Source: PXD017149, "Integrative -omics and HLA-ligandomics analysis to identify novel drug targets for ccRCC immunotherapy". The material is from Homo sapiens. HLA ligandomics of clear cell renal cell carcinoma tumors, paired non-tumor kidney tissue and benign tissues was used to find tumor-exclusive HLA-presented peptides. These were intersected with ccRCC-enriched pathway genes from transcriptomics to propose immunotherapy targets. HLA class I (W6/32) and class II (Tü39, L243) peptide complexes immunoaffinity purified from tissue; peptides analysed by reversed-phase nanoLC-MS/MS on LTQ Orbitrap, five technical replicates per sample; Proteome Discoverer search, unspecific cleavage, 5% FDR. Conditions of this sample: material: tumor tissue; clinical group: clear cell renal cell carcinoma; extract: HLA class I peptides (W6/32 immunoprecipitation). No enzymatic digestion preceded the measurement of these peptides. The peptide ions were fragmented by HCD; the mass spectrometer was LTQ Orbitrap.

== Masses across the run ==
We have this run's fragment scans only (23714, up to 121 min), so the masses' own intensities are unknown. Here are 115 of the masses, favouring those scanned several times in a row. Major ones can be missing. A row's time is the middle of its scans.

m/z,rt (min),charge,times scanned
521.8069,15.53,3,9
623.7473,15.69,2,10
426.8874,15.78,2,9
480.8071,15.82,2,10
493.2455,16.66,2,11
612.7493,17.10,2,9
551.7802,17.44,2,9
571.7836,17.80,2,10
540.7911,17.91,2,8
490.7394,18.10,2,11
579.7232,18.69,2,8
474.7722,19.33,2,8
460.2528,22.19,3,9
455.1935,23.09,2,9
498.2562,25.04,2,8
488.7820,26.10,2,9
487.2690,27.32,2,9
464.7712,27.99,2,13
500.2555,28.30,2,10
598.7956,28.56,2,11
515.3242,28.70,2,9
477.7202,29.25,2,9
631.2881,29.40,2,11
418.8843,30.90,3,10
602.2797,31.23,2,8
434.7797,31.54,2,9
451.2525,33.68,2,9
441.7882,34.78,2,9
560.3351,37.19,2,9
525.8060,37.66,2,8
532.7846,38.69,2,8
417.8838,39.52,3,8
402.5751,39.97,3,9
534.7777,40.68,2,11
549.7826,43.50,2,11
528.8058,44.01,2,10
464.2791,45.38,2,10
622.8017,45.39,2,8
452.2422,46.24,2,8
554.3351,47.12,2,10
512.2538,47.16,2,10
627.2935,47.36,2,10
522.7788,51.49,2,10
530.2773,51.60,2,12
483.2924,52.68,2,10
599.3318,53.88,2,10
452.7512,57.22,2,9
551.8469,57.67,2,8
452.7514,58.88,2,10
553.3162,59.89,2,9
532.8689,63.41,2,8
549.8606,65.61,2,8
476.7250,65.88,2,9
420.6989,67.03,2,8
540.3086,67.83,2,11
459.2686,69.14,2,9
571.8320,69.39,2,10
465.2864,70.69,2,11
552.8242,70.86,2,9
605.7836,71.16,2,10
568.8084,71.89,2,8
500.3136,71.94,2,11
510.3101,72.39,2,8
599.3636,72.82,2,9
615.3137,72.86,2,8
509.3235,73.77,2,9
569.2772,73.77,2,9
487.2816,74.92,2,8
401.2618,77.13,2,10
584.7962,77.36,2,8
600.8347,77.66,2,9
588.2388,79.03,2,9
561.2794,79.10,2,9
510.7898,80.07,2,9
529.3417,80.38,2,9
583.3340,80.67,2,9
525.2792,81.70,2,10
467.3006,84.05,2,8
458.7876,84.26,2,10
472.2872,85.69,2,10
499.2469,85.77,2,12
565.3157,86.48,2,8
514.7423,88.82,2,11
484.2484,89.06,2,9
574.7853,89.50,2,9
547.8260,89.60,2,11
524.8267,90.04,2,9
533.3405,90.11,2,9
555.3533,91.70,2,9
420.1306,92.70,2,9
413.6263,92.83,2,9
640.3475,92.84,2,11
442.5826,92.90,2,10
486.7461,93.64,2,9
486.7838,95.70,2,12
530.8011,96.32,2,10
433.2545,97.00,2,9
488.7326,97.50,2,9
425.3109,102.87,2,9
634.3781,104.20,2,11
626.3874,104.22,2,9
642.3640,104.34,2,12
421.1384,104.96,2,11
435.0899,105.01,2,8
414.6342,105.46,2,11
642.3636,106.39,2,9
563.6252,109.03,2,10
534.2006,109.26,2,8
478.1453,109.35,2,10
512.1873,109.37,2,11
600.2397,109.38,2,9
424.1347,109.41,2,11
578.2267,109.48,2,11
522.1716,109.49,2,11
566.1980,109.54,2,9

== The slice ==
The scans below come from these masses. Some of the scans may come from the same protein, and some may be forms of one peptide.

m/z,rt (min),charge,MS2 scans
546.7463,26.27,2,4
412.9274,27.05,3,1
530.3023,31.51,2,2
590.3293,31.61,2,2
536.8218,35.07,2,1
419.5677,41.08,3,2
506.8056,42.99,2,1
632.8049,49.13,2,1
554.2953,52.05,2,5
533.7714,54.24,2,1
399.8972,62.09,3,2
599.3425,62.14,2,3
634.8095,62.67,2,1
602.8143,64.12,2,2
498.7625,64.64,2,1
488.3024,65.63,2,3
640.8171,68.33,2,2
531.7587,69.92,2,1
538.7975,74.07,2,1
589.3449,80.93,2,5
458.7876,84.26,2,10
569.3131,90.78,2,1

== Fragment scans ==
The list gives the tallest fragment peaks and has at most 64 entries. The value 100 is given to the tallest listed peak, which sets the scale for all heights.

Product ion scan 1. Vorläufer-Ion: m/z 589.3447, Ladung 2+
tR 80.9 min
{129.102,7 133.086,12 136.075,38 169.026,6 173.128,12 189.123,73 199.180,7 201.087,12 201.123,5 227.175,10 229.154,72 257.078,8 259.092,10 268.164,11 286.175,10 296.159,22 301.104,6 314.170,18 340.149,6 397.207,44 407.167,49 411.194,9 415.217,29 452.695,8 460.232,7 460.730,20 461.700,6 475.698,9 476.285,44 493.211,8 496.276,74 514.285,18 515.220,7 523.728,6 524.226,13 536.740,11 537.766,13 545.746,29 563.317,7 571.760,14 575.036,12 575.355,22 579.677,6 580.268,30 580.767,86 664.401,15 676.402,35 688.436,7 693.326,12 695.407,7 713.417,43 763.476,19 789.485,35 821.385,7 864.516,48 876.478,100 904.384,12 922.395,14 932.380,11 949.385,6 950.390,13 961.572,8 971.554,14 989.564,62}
Best match: [Acetyl]-ASLTVKAYLLG (confidence 0.99)
Annotation: 876.478 -> b8; 496.276 -> b5-H2O; 189.123 -> y2; 989.564 -> b9; 864.516 -> y8; 476.285 -> int(KAYL); 397.207 -> b4-H2O; 713.417 -> b7; 136.075 -> Y immonium; 415.217 -> b4; 296.159 -> b3-H2O; 763.476 -> y7; 314.170 -> b3; 514.285 -> b5; 664.401 -> y6; 971.554 -> b9-H2O; 201.087 -> b2; 173.128 -> int(SL-CO); 227.175 -> int(LL); 286.175 -> a3; 961.572 -> a9; 199.180 -> int(LL-CO); 695.407 -> b7-H2O; 201.123 -> int(SL)

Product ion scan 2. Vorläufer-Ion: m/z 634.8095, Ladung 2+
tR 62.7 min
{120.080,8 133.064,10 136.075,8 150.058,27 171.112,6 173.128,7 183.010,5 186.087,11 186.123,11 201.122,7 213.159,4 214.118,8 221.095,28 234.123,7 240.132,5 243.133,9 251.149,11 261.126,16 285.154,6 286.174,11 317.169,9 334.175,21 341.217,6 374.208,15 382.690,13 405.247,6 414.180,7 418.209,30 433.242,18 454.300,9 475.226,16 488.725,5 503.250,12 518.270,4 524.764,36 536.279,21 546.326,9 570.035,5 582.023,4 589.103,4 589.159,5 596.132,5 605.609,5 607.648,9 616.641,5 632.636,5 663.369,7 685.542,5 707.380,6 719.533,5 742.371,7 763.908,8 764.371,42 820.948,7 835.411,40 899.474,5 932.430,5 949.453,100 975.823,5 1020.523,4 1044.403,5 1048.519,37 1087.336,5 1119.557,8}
Best match: HLLGDPMANVAM (confidence 0.99)
Annotation: 949.453 -> b9; 764.371 -> b7; 835.411 -> b8; 1048.519 -> b10; 524.764 -> b10++; 418.209 -> b8++; 221.095 -> y2; 150.058 -> y1; 536.279 -> b5; 475.226 -> b9++; 382.690 -> b7++; 186.087 -> int(AN); 251.149 -> b2; 186.123 -> int(NV-CO); 317.169 -> b6++; 1119.557 -> b11; 214.118 -> int(NV); 414.180 -> int(PMAN); 171.112 -> int(LG); 285.154 -> int(ANV); 932.430 -> b9-NH3; 518.270 -> b5-H2O; 1020.523 -> a10

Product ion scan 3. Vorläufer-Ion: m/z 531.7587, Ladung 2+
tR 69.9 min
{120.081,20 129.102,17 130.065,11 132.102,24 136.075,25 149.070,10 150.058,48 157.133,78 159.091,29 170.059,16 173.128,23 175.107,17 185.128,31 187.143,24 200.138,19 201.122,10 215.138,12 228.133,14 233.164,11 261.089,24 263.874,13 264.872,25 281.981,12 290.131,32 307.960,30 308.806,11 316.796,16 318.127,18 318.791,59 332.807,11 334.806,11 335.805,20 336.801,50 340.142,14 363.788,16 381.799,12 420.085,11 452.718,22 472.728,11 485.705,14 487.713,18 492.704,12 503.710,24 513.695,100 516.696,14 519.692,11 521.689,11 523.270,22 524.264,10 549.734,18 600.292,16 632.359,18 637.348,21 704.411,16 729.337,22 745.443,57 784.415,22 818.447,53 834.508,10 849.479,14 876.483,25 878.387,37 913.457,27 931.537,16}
Best match: ALMAHLFEM (confidence 0.99)
Annotation: 157.133 -> a2; 150.058 -> y1; 878.387 -> y7; 185.128 -> b2; 913.457 -> b8; 261.089 -> y2-H2O; 729.337 -> y6-H2O; 784.415 -> b7; 637.348 -> b6; 120.081 -> F immonium; 340.142 -> int(MAH); 524.264 -> b5

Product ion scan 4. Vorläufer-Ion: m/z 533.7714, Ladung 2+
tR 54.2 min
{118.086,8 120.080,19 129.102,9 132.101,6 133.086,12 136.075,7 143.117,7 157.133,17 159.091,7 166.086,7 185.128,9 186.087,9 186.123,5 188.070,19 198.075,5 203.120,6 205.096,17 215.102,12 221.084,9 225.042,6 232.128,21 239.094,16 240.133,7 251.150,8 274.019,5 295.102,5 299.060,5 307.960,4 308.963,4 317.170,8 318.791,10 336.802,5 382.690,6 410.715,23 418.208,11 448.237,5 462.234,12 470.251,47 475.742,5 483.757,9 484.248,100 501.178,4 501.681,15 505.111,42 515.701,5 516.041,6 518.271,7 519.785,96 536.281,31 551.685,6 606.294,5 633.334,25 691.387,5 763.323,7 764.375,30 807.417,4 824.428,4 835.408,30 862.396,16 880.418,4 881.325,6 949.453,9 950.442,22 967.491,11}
Compared with scan 2, this peptide measures about 202.08 Da lighter. Shared peaks include that scan's b2, b5, b6++, b7, b7++, b8, b8++ and b9.
Best match: HLLGDPMANV (confidence 0.99)
Annotation: 536.281 -> b5; 835.408 -> b8; 764.375 -> b7; 633.334 -> b6; 232.128 -> y2; 215.102 -> y2-NH3; 418.208 -> b8++; 949.453 -> b9; 317.170 -> b6++; 251.150 -> b2; 118.086 -> y1; 518.271 -> b5-H2O; 382.690 -> b7++; 807.417 -> a8

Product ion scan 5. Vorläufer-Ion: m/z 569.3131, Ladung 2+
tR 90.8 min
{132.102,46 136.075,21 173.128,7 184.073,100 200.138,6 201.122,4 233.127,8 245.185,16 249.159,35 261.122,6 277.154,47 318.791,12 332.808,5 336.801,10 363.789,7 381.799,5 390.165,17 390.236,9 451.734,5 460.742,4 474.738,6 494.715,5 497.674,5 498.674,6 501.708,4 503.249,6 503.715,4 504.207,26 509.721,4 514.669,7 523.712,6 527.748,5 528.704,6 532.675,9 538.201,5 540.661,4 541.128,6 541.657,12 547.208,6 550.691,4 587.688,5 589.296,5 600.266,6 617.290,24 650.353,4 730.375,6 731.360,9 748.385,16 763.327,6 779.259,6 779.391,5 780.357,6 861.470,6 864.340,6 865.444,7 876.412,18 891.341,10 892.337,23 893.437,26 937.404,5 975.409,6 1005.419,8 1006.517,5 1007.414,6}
Best match: YLLPYENLL (confidence 0.99)
Annotation: 277.154 -> b2; 132.102 -> y1; 249.159 -> a2; 893.437 -> b7; 504.207 -> int(PYEN); 617.290 -> int(PYENL); 136.075 -> Y immonium; 876.412 -> b7-NH3; 390.165 -> int(PYE); 748.385 -> y6; 245.185 -> y2; 390.236 -> b3; 731.360 -> y6-NH3; 865.444 -> a7; 503.249 -> int(LPYE); 861.470 -> y7; 730.375 -> y6-H2O; 779.391 -> b6; 1006.517 -> b8; 650.353 -> b5

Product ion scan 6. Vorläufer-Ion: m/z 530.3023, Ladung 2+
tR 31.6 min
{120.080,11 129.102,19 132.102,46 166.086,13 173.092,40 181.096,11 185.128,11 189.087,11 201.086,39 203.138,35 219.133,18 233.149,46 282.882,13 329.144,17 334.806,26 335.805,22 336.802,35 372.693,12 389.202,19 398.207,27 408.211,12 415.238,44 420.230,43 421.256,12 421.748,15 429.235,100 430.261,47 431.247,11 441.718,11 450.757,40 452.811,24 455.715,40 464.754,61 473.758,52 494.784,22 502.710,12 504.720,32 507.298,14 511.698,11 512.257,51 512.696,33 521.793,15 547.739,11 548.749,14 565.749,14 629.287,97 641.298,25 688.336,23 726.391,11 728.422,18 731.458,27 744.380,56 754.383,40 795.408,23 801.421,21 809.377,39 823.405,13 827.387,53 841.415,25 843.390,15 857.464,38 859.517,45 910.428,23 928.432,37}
Best match: AEQMRKIAL (confidence 0.99)
Annotation: 429.235 -> b7++; 464.754 -> b8++; 744.380 -> b6; 430.261 -> y7++; 132.102 -> y1; 859.517 -> y7; 420.230 -> b7-H2O++; 173.092 -> a2; 201.086 -> b2; 857.464 -> b7; 203.138 -> y2; 731.458 -> y6; 494.784 -> y8++; 329.144 -> b3; 421.748 -> y7-NH3++; 521.793 -> p-NH3++; 372.693 -> b6++; 185.128 -> y2-H2O

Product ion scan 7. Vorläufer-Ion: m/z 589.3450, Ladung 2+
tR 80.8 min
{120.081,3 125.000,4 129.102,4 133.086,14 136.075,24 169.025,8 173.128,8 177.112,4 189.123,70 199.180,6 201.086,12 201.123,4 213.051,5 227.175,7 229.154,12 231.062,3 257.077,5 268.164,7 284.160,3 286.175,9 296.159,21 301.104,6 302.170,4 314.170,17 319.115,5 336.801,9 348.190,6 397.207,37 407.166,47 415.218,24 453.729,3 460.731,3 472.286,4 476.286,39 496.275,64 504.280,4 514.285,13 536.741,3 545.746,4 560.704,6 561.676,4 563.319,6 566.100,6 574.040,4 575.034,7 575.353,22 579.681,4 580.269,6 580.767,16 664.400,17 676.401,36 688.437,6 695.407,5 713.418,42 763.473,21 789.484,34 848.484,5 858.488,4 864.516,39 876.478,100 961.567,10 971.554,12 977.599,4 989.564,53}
Same precursor as scan 1 and at about the same time. Recurring here: scan 1's b5, b7, b8, b9, y2, y6, y7 and y8.
Best match: [Acetyl]-ASLTVKAYLLG (confidence 0.99)
Annotation: 876.478 -> b8; 189.123 -> y2; 496.275 -> b5-H2O; 989.564 -> b9; 713.418 -> b7; 476.286 -> int(KAYL); 864.516 -> y8; 397.207 -> b4-H2O; 136.075 -> Y immonium; 415.218 -> b4; 296.159 -> b3-H2O; 763.473 -> y7; 664.400 -> y6; 314.170 -> b3; 514.285 -> b5; 971.554 -> b9-H2O; 201.086 -> b2; 961.567 -> a9; 286.175 -> a3; 173.128 -> int(SL-CO); 227.175 -> int(LL); 199.180 -> int(LL-CO); 348.190 -> int(AYL); 848.484 -> a8; 695.407 -> b7-H2O; 201.123 -> int(SL); 977.599 -> y9; 302.170 -> int(SLT); 284.160 -> int(SLT-H2O)

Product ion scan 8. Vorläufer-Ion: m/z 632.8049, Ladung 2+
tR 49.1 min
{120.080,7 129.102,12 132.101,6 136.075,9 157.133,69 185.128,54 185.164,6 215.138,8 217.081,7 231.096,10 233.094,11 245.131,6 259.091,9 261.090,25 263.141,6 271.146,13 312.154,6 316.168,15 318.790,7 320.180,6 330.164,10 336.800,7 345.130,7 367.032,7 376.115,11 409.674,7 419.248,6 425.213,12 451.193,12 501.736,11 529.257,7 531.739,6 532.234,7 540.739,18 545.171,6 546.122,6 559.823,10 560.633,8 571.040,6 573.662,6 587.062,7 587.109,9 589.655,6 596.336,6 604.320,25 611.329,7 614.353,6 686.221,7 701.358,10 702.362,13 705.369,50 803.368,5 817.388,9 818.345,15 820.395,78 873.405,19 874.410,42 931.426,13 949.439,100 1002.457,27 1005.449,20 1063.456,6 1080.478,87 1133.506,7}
Best match: ALMEDTGRQML (confidence 0.99)
Annotation: 949.439 -> y8; 1080.478 -> y9; 820.395 -> y7; 157.133 -> a2; 185.128 -> b2; 705.369 -> y6; 874.410 -> b8; 1002.457 -> b9; 604.320 -> y5; 261.090 -> int(ME); 540.739 -> y9++; 316.168 -> b3; 931.426 -> y8-H2O; 376.115 -> int(MED); 233.094 -> int(ME-CO); 501.736 -> b9++; 532.234 -> y9-NH3++; 1133.506 -> b10; 217.081 -> int(DT); 531.739 -> y9-H2O++; 1063.456 -> y9-NH3; 263.141 -> y2; 132.101 -> y1; 245.131 -> y2-H2O; 803.368 -> y7-NH3

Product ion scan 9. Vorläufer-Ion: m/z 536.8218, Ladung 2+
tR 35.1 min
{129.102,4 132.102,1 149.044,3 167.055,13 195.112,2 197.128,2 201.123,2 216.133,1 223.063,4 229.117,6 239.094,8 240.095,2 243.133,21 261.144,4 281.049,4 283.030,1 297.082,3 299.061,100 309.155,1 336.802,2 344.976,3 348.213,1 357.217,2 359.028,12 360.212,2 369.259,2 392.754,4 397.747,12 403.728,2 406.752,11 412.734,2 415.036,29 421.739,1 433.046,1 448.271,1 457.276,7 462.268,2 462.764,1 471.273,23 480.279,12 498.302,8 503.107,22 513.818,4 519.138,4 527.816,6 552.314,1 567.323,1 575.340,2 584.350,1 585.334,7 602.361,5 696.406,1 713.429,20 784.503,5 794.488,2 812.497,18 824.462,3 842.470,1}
Best match: RLVESKVEL (confidence 0.99)
Annotation: 471.273 -> b8++; 243.133 -> y2-H2O; 713.429 -> b6; 812.497 -> b7; 397.747 -> b7-H2O++; 406.752 -> b7++; 498.302 -> b4; 585.334 -> b5; 527.816 -> p-H2O++; 784.503 -> a7; 261.144 -> y2; 357.217 -> b6++; 794.488 -> b7-H2O; 462.268 -> b8-H2O++; 360.212 -> y3; 369.259 -> b3; 575.340 -> y5; 348.213 -> b6-H2O++; 567.323 -> b5-H2O; 132.102 -> y1; 696.406 -> b6-NH3; 462.764 -> b8-NH3++

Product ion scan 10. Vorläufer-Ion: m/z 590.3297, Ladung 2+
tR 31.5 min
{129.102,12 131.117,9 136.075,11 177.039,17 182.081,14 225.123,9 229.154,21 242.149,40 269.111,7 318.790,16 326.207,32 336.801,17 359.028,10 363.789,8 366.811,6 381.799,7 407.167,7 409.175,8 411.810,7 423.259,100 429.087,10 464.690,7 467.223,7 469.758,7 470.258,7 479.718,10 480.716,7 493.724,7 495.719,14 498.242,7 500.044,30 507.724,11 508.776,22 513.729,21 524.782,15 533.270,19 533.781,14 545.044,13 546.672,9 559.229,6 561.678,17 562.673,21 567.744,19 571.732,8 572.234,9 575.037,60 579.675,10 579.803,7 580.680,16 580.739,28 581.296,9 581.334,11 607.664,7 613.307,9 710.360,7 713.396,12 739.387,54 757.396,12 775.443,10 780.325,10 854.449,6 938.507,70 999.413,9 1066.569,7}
Best match: IQYSKHPPPL (confidence 0.99)
Annotation: 423.259 -> y4; 938.507 -> y8; 739.387 -> b6-H2O; 242.149 -> b2; 326.207 -> y3; 229.154 -> y2; 524.782 -> b9++; 533.781 -> y9++; 757.396 -> b6; 136.075 -> Y immonium; 775.443 -> y7; 225.123 -> b2-NH3; 470.258 -> y8++ M+1; 1066.569 -> y9; 469.758 -> y8++; 854.449 -> b7

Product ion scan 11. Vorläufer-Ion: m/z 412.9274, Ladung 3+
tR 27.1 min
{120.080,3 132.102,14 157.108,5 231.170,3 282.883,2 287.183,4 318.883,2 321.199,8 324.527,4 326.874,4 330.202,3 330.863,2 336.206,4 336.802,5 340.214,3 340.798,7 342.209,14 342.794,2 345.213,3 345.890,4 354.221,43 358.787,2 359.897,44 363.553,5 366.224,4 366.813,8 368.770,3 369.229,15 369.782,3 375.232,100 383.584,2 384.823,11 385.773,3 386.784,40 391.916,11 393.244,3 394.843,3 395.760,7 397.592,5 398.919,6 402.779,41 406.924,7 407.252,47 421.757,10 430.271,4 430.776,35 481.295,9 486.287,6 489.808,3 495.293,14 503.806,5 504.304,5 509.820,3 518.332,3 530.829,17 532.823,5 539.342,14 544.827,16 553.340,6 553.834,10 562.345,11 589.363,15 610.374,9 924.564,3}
Best match: RRYVRKFVL (confidence 0.99)
Annotation: 407.252 -> p-NH3+++; 544.827 -> b8-NH3++; 132.102 -> y1; 495.293 -> b7-NH3++; 421.757 -> b6-NH3++; 406.924 -> p-H2O+++; 553.340 -> b8++; 504.304 -> b7++ M+1; 503.806 -> b7++; 157.108 -> b2++; 366.224 -> b5++; 430.271 -> b6++; 120.080 -> F immonium; 231.170 -> y2; 924.564 -> y7

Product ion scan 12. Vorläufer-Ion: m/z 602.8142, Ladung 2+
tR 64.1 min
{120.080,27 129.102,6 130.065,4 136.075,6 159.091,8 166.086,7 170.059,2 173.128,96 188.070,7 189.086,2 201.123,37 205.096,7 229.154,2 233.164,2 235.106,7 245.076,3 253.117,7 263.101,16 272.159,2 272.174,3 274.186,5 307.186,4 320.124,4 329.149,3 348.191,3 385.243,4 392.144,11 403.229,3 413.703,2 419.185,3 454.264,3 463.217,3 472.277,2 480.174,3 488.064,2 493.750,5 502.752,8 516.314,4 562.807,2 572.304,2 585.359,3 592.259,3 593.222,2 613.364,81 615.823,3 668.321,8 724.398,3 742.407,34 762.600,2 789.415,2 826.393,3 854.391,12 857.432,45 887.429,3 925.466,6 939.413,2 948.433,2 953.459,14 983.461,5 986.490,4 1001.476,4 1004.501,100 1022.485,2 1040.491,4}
Best match: SIFDEPLERV (confidence 0.99)
Annotation: 1004.501 -> y8; 173.128 -> a2; 613.364 -> y5; 857.432 -> y7; 201.123 -> b2; 742.407 -> y6; 120.080 -> F immonium; 263.101 -> int(FD); 392.144 -> int(FDE); 502.752 -> y8++; 235.106 -> int(FD-CO); 493.750 -> y8-H2O++; 274.186 -> y2; 516.314 -> y4; 307.186 -> y5++; 986.490 -> y8-H2O; 348.191 -> b3; 724.398 -> y6-H2O; 463.217 -> b4; 403.229 -> y3; 245.076 -> int(DE); 592.259 -> b5

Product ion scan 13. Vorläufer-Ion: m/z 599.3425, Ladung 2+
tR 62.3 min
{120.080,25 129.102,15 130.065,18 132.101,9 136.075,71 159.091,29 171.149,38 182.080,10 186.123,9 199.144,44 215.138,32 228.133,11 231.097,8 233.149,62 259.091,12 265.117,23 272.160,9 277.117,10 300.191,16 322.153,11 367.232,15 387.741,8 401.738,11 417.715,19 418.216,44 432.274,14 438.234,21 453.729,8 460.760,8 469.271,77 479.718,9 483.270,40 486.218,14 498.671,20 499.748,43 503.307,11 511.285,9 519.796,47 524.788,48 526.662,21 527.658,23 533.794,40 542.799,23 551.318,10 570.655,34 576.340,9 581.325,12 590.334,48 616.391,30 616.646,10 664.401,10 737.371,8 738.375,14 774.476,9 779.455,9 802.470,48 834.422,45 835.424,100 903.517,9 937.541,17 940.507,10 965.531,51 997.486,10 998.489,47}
Best match: ARFKLWYTL (confidence 0.99)
Annotation: 136.075 -> Y immonium; 233.149 -> y2; 965.531 -> b7; 802.470 -> b6; 590.334 -> p-H2O++; 524.788 -> b8-H2O++; 533.794 -> b8++; 483.270 -> b7++; 215.138 -> y2-H2O; 616.391 -> b5; 159.091 -> W immonium; 120.080 -> F immonium; 937.541 -> a7; 503.307 -> b4; 401.738 -> b6++; 774.476 -> a6; 132.101 -> y1
Likely also present: EEFELLGKAY (2+), giving 182.080 -> y1; 259.091 -> b2; 438.234 -> y4; 551.318 -> y5; 664.401 -> y6; 940.507 -> y8

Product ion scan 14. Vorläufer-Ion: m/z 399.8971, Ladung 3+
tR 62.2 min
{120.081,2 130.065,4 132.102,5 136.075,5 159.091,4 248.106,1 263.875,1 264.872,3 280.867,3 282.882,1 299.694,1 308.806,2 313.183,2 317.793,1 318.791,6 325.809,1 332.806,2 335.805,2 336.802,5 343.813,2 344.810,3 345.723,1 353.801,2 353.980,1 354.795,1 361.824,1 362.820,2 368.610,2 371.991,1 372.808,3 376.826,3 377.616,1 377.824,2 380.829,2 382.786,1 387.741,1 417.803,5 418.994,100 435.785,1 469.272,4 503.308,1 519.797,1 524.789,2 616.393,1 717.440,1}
Same neutral mass as scan 13, at another charge and at about the same time. Shared peaks include that scan's b4, b5 and y1.
Best match: ARFKLWYTL (confidence 0.90)
Annotation: 132.102 -> y1; 136.075 -> Y immonium; 159.091 -> W immonium; 120.081 -> F immonium; 524.789 -> b8-H2O++; 299.694 -> b5-H2O++; 503.308 -> b4; 616.393 -> b5

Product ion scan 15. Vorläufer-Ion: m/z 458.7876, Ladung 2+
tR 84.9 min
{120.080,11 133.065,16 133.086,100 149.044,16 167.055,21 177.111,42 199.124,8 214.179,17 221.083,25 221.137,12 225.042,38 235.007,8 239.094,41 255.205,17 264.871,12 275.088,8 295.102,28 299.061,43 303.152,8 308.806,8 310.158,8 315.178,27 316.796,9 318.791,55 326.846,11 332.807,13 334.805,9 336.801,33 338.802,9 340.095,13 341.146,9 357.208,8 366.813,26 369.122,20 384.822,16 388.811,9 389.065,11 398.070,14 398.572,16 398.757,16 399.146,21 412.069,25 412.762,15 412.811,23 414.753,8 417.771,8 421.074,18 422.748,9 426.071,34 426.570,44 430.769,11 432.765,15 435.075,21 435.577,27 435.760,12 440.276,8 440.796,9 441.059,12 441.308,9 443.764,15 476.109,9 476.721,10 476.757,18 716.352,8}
Best match: no confident match

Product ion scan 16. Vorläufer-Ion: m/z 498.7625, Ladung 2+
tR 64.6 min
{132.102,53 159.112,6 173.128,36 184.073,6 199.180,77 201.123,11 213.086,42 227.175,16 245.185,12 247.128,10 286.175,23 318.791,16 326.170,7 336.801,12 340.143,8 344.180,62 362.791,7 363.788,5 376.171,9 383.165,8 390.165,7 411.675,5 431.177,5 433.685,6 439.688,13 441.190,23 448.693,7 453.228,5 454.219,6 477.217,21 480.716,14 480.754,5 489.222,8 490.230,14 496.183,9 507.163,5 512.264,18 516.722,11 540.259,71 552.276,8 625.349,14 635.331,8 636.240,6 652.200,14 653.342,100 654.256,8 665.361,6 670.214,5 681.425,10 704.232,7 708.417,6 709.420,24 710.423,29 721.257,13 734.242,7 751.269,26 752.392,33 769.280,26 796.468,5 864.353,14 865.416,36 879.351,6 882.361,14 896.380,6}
Best match: SLCHVLPDL (confidence 0.99)
Annotation: 653.342 -> b6; 540.259 -> b5; 344.180 -> y3; 132.102 -> y1; 865.416 -> b8; 173.128 -> a2; 441.190 -> b4; 512.264 -> a5; 625.349 -> a6; 201.123 -> b2; 247.128 -> y2; 635.331 -> b6-H2O; 340.143 -> int(CHV); 326.170 -> y3-H2O; 453.228 -> int(LCHV)

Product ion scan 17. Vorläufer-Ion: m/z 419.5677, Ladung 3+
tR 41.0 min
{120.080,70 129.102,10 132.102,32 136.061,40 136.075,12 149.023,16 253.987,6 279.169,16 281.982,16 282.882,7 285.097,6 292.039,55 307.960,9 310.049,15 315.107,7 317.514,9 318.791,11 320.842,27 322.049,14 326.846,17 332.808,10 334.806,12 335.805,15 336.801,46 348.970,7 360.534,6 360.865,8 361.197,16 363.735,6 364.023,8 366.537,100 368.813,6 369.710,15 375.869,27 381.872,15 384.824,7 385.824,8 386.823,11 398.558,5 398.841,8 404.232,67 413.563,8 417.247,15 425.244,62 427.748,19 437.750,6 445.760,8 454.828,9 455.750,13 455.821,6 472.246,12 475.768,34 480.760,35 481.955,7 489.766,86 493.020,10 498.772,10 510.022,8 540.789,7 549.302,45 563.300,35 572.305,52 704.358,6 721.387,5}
Best match: RRFFNKEFL (confidence 0.99)
Annotation: 489.766 -> b7++; 120.080 -> F immonium; 425.244 -> b6++; 563.300 -> b8++; 480.760 -> b7-H2O++; 132.102 -> y1; 279.169 -> y2; 361.197 -> b5++; 413.563 -> p-H2O+++; 704.358 -> b5-NH3; 721.387 -> b5

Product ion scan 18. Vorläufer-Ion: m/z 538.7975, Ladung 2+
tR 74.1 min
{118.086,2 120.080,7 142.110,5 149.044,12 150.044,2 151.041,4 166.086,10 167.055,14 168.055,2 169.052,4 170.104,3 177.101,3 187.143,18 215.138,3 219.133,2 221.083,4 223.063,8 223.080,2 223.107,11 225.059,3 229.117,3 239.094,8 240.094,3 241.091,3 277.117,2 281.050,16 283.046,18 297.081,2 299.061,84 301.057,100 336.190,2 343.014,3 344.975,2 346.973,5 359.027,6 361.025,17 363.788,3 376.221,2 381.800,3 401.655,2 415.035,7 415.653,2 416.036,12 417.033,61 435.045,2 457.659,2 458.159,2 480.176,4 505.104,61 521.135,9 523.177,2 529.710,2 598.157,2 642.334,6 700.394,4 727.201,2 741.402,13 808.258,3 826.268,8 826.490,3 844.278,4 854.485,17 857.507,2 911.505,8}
Best match: ARWVEVLGF (confidence 0.90)
Annotation: 854.485 -> b7; 741.402 -> b6; 223.107 -> y2; 166.086 -> y1; 911.505 -> b8; 120.080 -> F immonium; 642.334 -> b5; 826.490 -> a7; 336.190 -> y3

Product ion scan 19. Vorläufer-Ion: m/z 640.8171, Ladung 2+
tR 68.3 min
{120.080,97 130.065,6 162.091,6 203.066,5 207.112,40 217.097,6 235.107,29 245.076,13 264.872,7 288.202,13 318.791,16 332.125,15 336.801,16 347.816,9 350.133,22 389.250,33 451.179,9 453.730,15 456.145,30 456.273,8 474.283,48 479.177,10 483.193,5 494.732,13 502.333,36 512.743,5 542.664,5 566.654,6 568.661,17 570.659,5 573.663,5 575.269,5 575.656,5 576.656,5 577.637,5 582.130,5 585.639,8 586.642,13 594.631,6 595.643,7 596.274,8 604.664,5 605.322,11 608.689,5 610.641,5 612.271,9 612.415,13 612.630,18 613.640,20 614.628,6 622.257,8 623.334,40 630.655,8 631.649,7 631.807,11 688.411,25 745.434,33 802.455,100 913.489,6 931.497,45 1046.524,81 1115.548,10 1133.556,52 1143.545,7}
Best match: FSDEGGWLTRL (confidence 0.99)
Annotation: 802.455 -> y7; 120.080 -> F immonium; 1046.524 -> y9; 1133.556 -> y10; 931.497 -> y8; 207.112 -> a2; 502.333 -> y4; 389.250 -> y3; 745.434 -> y6; 235.107 -> b2; 688.411 -> y5; 350.133 -> b3; 332.125 -> b3-H2O; 245.076 -> int(DE); 288.202 -> y2; 631.807 -> p-H2O++; 479.177 -> b4; 1115.548 -> y10-H2O; 451.179 -> a4; 913.489 -> y8-H2O; 217.097 -> b2-H2O; 203.066 -> int(SD); 575.269 -> b10++

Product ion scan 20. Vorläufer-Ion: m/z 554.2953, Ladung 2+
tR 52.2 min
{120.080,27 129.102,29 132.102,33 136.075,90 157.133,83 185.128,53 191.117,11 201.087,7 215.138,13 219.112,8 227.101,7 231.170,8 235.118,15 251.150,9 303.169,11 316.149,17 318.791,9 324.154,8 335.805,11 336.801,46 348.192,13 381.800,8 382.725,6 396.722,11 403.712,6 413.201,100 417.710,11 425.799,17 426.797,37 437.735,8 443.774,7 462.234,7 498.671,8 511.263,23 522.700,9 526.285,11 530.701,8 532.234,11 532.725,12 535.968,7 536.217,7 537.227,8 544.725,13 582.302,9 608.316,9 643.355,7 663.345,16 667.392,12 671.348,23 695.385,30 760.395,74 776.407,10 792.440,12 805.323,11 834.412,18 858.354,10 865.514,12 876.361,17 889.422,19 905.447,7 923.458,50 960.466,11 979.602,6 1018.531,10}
Best match: ALYPHLPPEA (confidence 0.99)
Annotation: 413.201 -> y4; 136.075 -> Y immonium; 157.133 -> a2; 760.395 -> y7; 185.128 -> b2; 923.458 -> y8; 695.385 -> b6; 511.263 -> int(LYPH); 671.348 -> int(PHLPPE); 316.149 -> y3; 663.345 -> y6; 235.118 -> int(PH); 348.192 -> b3; 667.392 -> a6; 792.440 -> b7; 526.285 -> y5; 396.722 -> b7++; 1018.531 -> b9; 582.302 -> b5; 251.150 -> int(HL); 324.154 -> int(PPE); 905.447 -> y8-H2O; 462.234 -> y8++; 201.087 -> y2-H2O; 227.101 -> int(PE)

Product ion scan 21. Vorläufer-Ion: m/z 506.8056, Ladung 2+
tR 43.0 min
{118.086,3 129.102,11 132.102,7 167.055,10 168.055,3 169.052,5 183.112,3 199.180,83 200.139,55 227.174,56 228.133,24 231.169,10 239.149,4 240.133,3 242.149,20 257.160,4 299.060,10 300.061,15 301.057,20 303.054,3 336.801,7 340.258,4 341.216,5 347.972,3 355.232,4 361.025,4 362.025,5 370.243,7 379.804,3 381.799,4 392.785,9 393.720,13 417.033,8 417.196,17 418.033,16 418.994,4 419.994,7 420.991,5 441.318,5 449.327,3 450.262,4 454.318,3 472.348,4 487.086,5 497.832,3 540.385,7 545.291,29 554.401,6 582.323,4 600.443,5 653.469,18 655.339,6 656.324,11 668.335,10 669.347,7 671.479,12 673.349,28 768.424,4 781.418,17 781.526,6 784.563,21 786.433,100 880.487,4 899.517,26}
Best match: ILLQKPDSV (confidence 0.99)
Annotation: 786.433 -> y7; 199.180 -> a2; 227.174 -> b2; 545.291 -> y5; 673.349 -> y6; 899.517 -> y8; 242.149 -> int(LQ); 417.196 -> y4; 393.720 -> y7++; 656.324 -> y6-NH3; 370.243 -> int(LQK); 655.339 -> y6-H2O; 450.262 -> y8++; 768.424 -> y7-H2O; 340.258 -> b3; 355.232 -> int(LLQ); 257.160 -> int(QK); 118.086 -> y1
Likely also present: NIIAKKIVL (2+), giving 132.102 -> y1; 228.133 -> b2; 231.169 -> y2; 341.216 -> b3; 472.348 -> y4; 600.443 -> y5; 671.479 -> y6; 781.526 -> b7; 784.563 -> y7

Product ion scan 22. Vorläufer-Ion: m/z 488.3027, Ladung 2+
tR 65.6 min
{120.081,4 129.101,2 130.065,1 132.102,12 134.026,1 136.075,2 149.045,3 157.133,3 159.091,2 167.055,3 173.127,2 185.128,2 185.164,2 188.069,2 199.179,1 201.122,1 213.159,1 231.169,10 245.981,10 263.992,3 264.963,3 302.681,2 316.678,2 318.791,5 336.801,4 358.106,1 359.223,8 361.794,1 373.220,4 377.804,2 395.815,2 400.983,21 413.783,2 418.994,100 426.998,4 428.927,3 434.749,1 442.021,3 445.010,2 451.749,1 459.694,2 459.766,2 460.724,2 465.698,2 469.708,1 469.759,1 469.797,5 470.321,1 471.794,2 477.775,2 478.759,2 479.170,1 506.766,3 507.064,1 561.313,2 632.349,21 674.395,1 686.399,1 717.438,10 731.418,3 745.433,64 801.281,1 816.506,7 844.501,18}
Best match: ARYGIALVL (confidence 0.98)
Annotation: 745.433 -> b7; 632.349 -> b6; 844.501 -> b8; 132.102 -> y1; 231.169 -> y2; 717.438 -> a7; 816.506 -> a8; 373.220 -> b7++; 316.678 -> b6++; 561.313 -> b5; 136.075 -> Y immonium; 213.159 -> y2-H2O

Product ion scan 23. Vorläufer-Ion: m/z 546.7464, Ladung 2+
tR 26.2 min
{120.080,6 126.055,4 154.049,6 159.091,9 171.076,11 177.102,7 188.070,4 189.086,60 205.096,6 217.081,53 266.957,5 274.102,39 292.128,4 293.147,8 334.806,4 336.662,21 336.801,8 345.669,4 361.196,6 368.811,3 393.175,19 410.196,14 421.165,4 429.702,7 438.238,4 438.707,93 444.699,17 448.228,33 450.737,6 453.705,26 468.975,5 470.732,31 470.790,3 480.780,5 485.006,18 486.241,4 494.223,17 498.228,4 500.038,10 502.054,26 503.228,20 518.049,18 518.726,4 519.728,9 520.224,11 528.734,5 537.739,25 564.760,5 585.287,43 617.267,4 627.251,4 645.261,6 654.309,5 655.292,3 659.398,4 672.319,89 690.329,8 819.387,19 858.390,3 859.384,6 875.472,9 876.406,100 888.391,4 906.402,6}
Best match: SEGFSHSRW (confidence 0.99)
Annotation: 876.406 -> y7; 438.707 -> y7++; 672.319 -> y5; 189.086 -> a2; 217.081 -> b2; 585.287 -> y4; 274.102 -> b3; 448.228 -> y3; 537.739 -> p-H2O++; 336.662 -> y5++; 503.228 -> y8++; 393.175 -> a4; 819.387 -> y6; 494.223 -> y8-H2O++; 444.699 -> b8++; 410.196 -> y6++; 159.091 -> W immonium; 293.147 -> y4++; 429.702 -> y7-H2O++; 645.261 -> b6; 361.196 -> y2; 120.080 -> F immonium; 205.096 -> y1; 859.384 -> y7-NH3; 654.309 -> y5-H2O; 627.251 -> b6-H2O; 617.267 -> a6; 292.128 -> int(GFS); 421.165 -> b4; 888.391 -> b8; 655.292 -> y5-NH3; 858.390 -> y7-H2O

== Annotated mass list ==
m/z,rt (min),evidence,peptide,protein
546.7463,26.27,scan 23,SEGFSHSRW,SQSTM1
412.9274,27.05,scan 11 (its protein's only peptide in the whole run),RRYVRKFVL,CHMP2A (rests on one peptide)
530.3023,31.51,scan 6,AEQMRKIAL,SQSTM1
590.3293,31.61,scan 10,IQYSKHPPPL,SQSTM1
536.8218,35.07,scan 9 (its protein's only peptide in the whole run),RLVESKVEL,SAR1A (rests on one peptide)
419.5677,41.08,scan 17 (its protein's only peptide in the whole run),RRFFNKEFL,PLA2G4A (rests on one peptide)
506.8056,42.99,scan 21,ILLQKPDSV,RGS5
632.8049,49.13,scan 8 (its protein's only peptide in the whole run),ALMEDTGRQML,LMLN (rests on one peptide)
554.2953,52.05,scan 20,ALYPHLPPEA,SQSTM1
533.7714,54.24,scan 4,HLLGDPMANV,YIF1A
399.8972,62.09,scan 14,ARFKLWYTL,CYB5R3
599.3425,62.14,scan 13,ARFKLWYTL,CYB5R3
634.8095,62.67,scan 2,HLLGDPMANVAM,YIF1A
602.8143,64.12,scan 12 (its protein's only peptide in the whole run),SIFDEPLERV,LMOD1 (rests on one peptide)
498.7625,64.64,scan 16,SLCHVLPDL,TRIM28
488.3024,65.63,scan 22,ARYGIALVL,SLC17A3
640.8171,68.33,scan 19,FSDEGGWLTRL,SQSTM1
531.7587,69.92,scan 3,ALMAHLFEM,NBR1
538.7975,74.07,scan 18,ARWVEVLGF,NLRP1
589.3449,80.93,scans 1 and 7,[Acetyl]-ASLTVKAYLLG,SQSTM1
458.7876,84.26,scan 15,no label,-
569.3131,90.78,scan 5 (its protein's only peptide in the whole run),YLLPYENLL,NUP160 (rests on one peptide)

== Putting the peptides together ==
- Scans 1, 6, 7, 10, 19, 20 and 23: 6 peptides of Sequestosome-1 (SQSTM1, Q13501). These scans cover residues 2-12, 176-184, 308-316, 381-390, 406-416 and 431-440 of its 440 residues.
- Scans 2 and 4: 2 peptides of Protein YIF1A (YIF1A, O95070). These scans cover residues 53-64 of its 293 residues.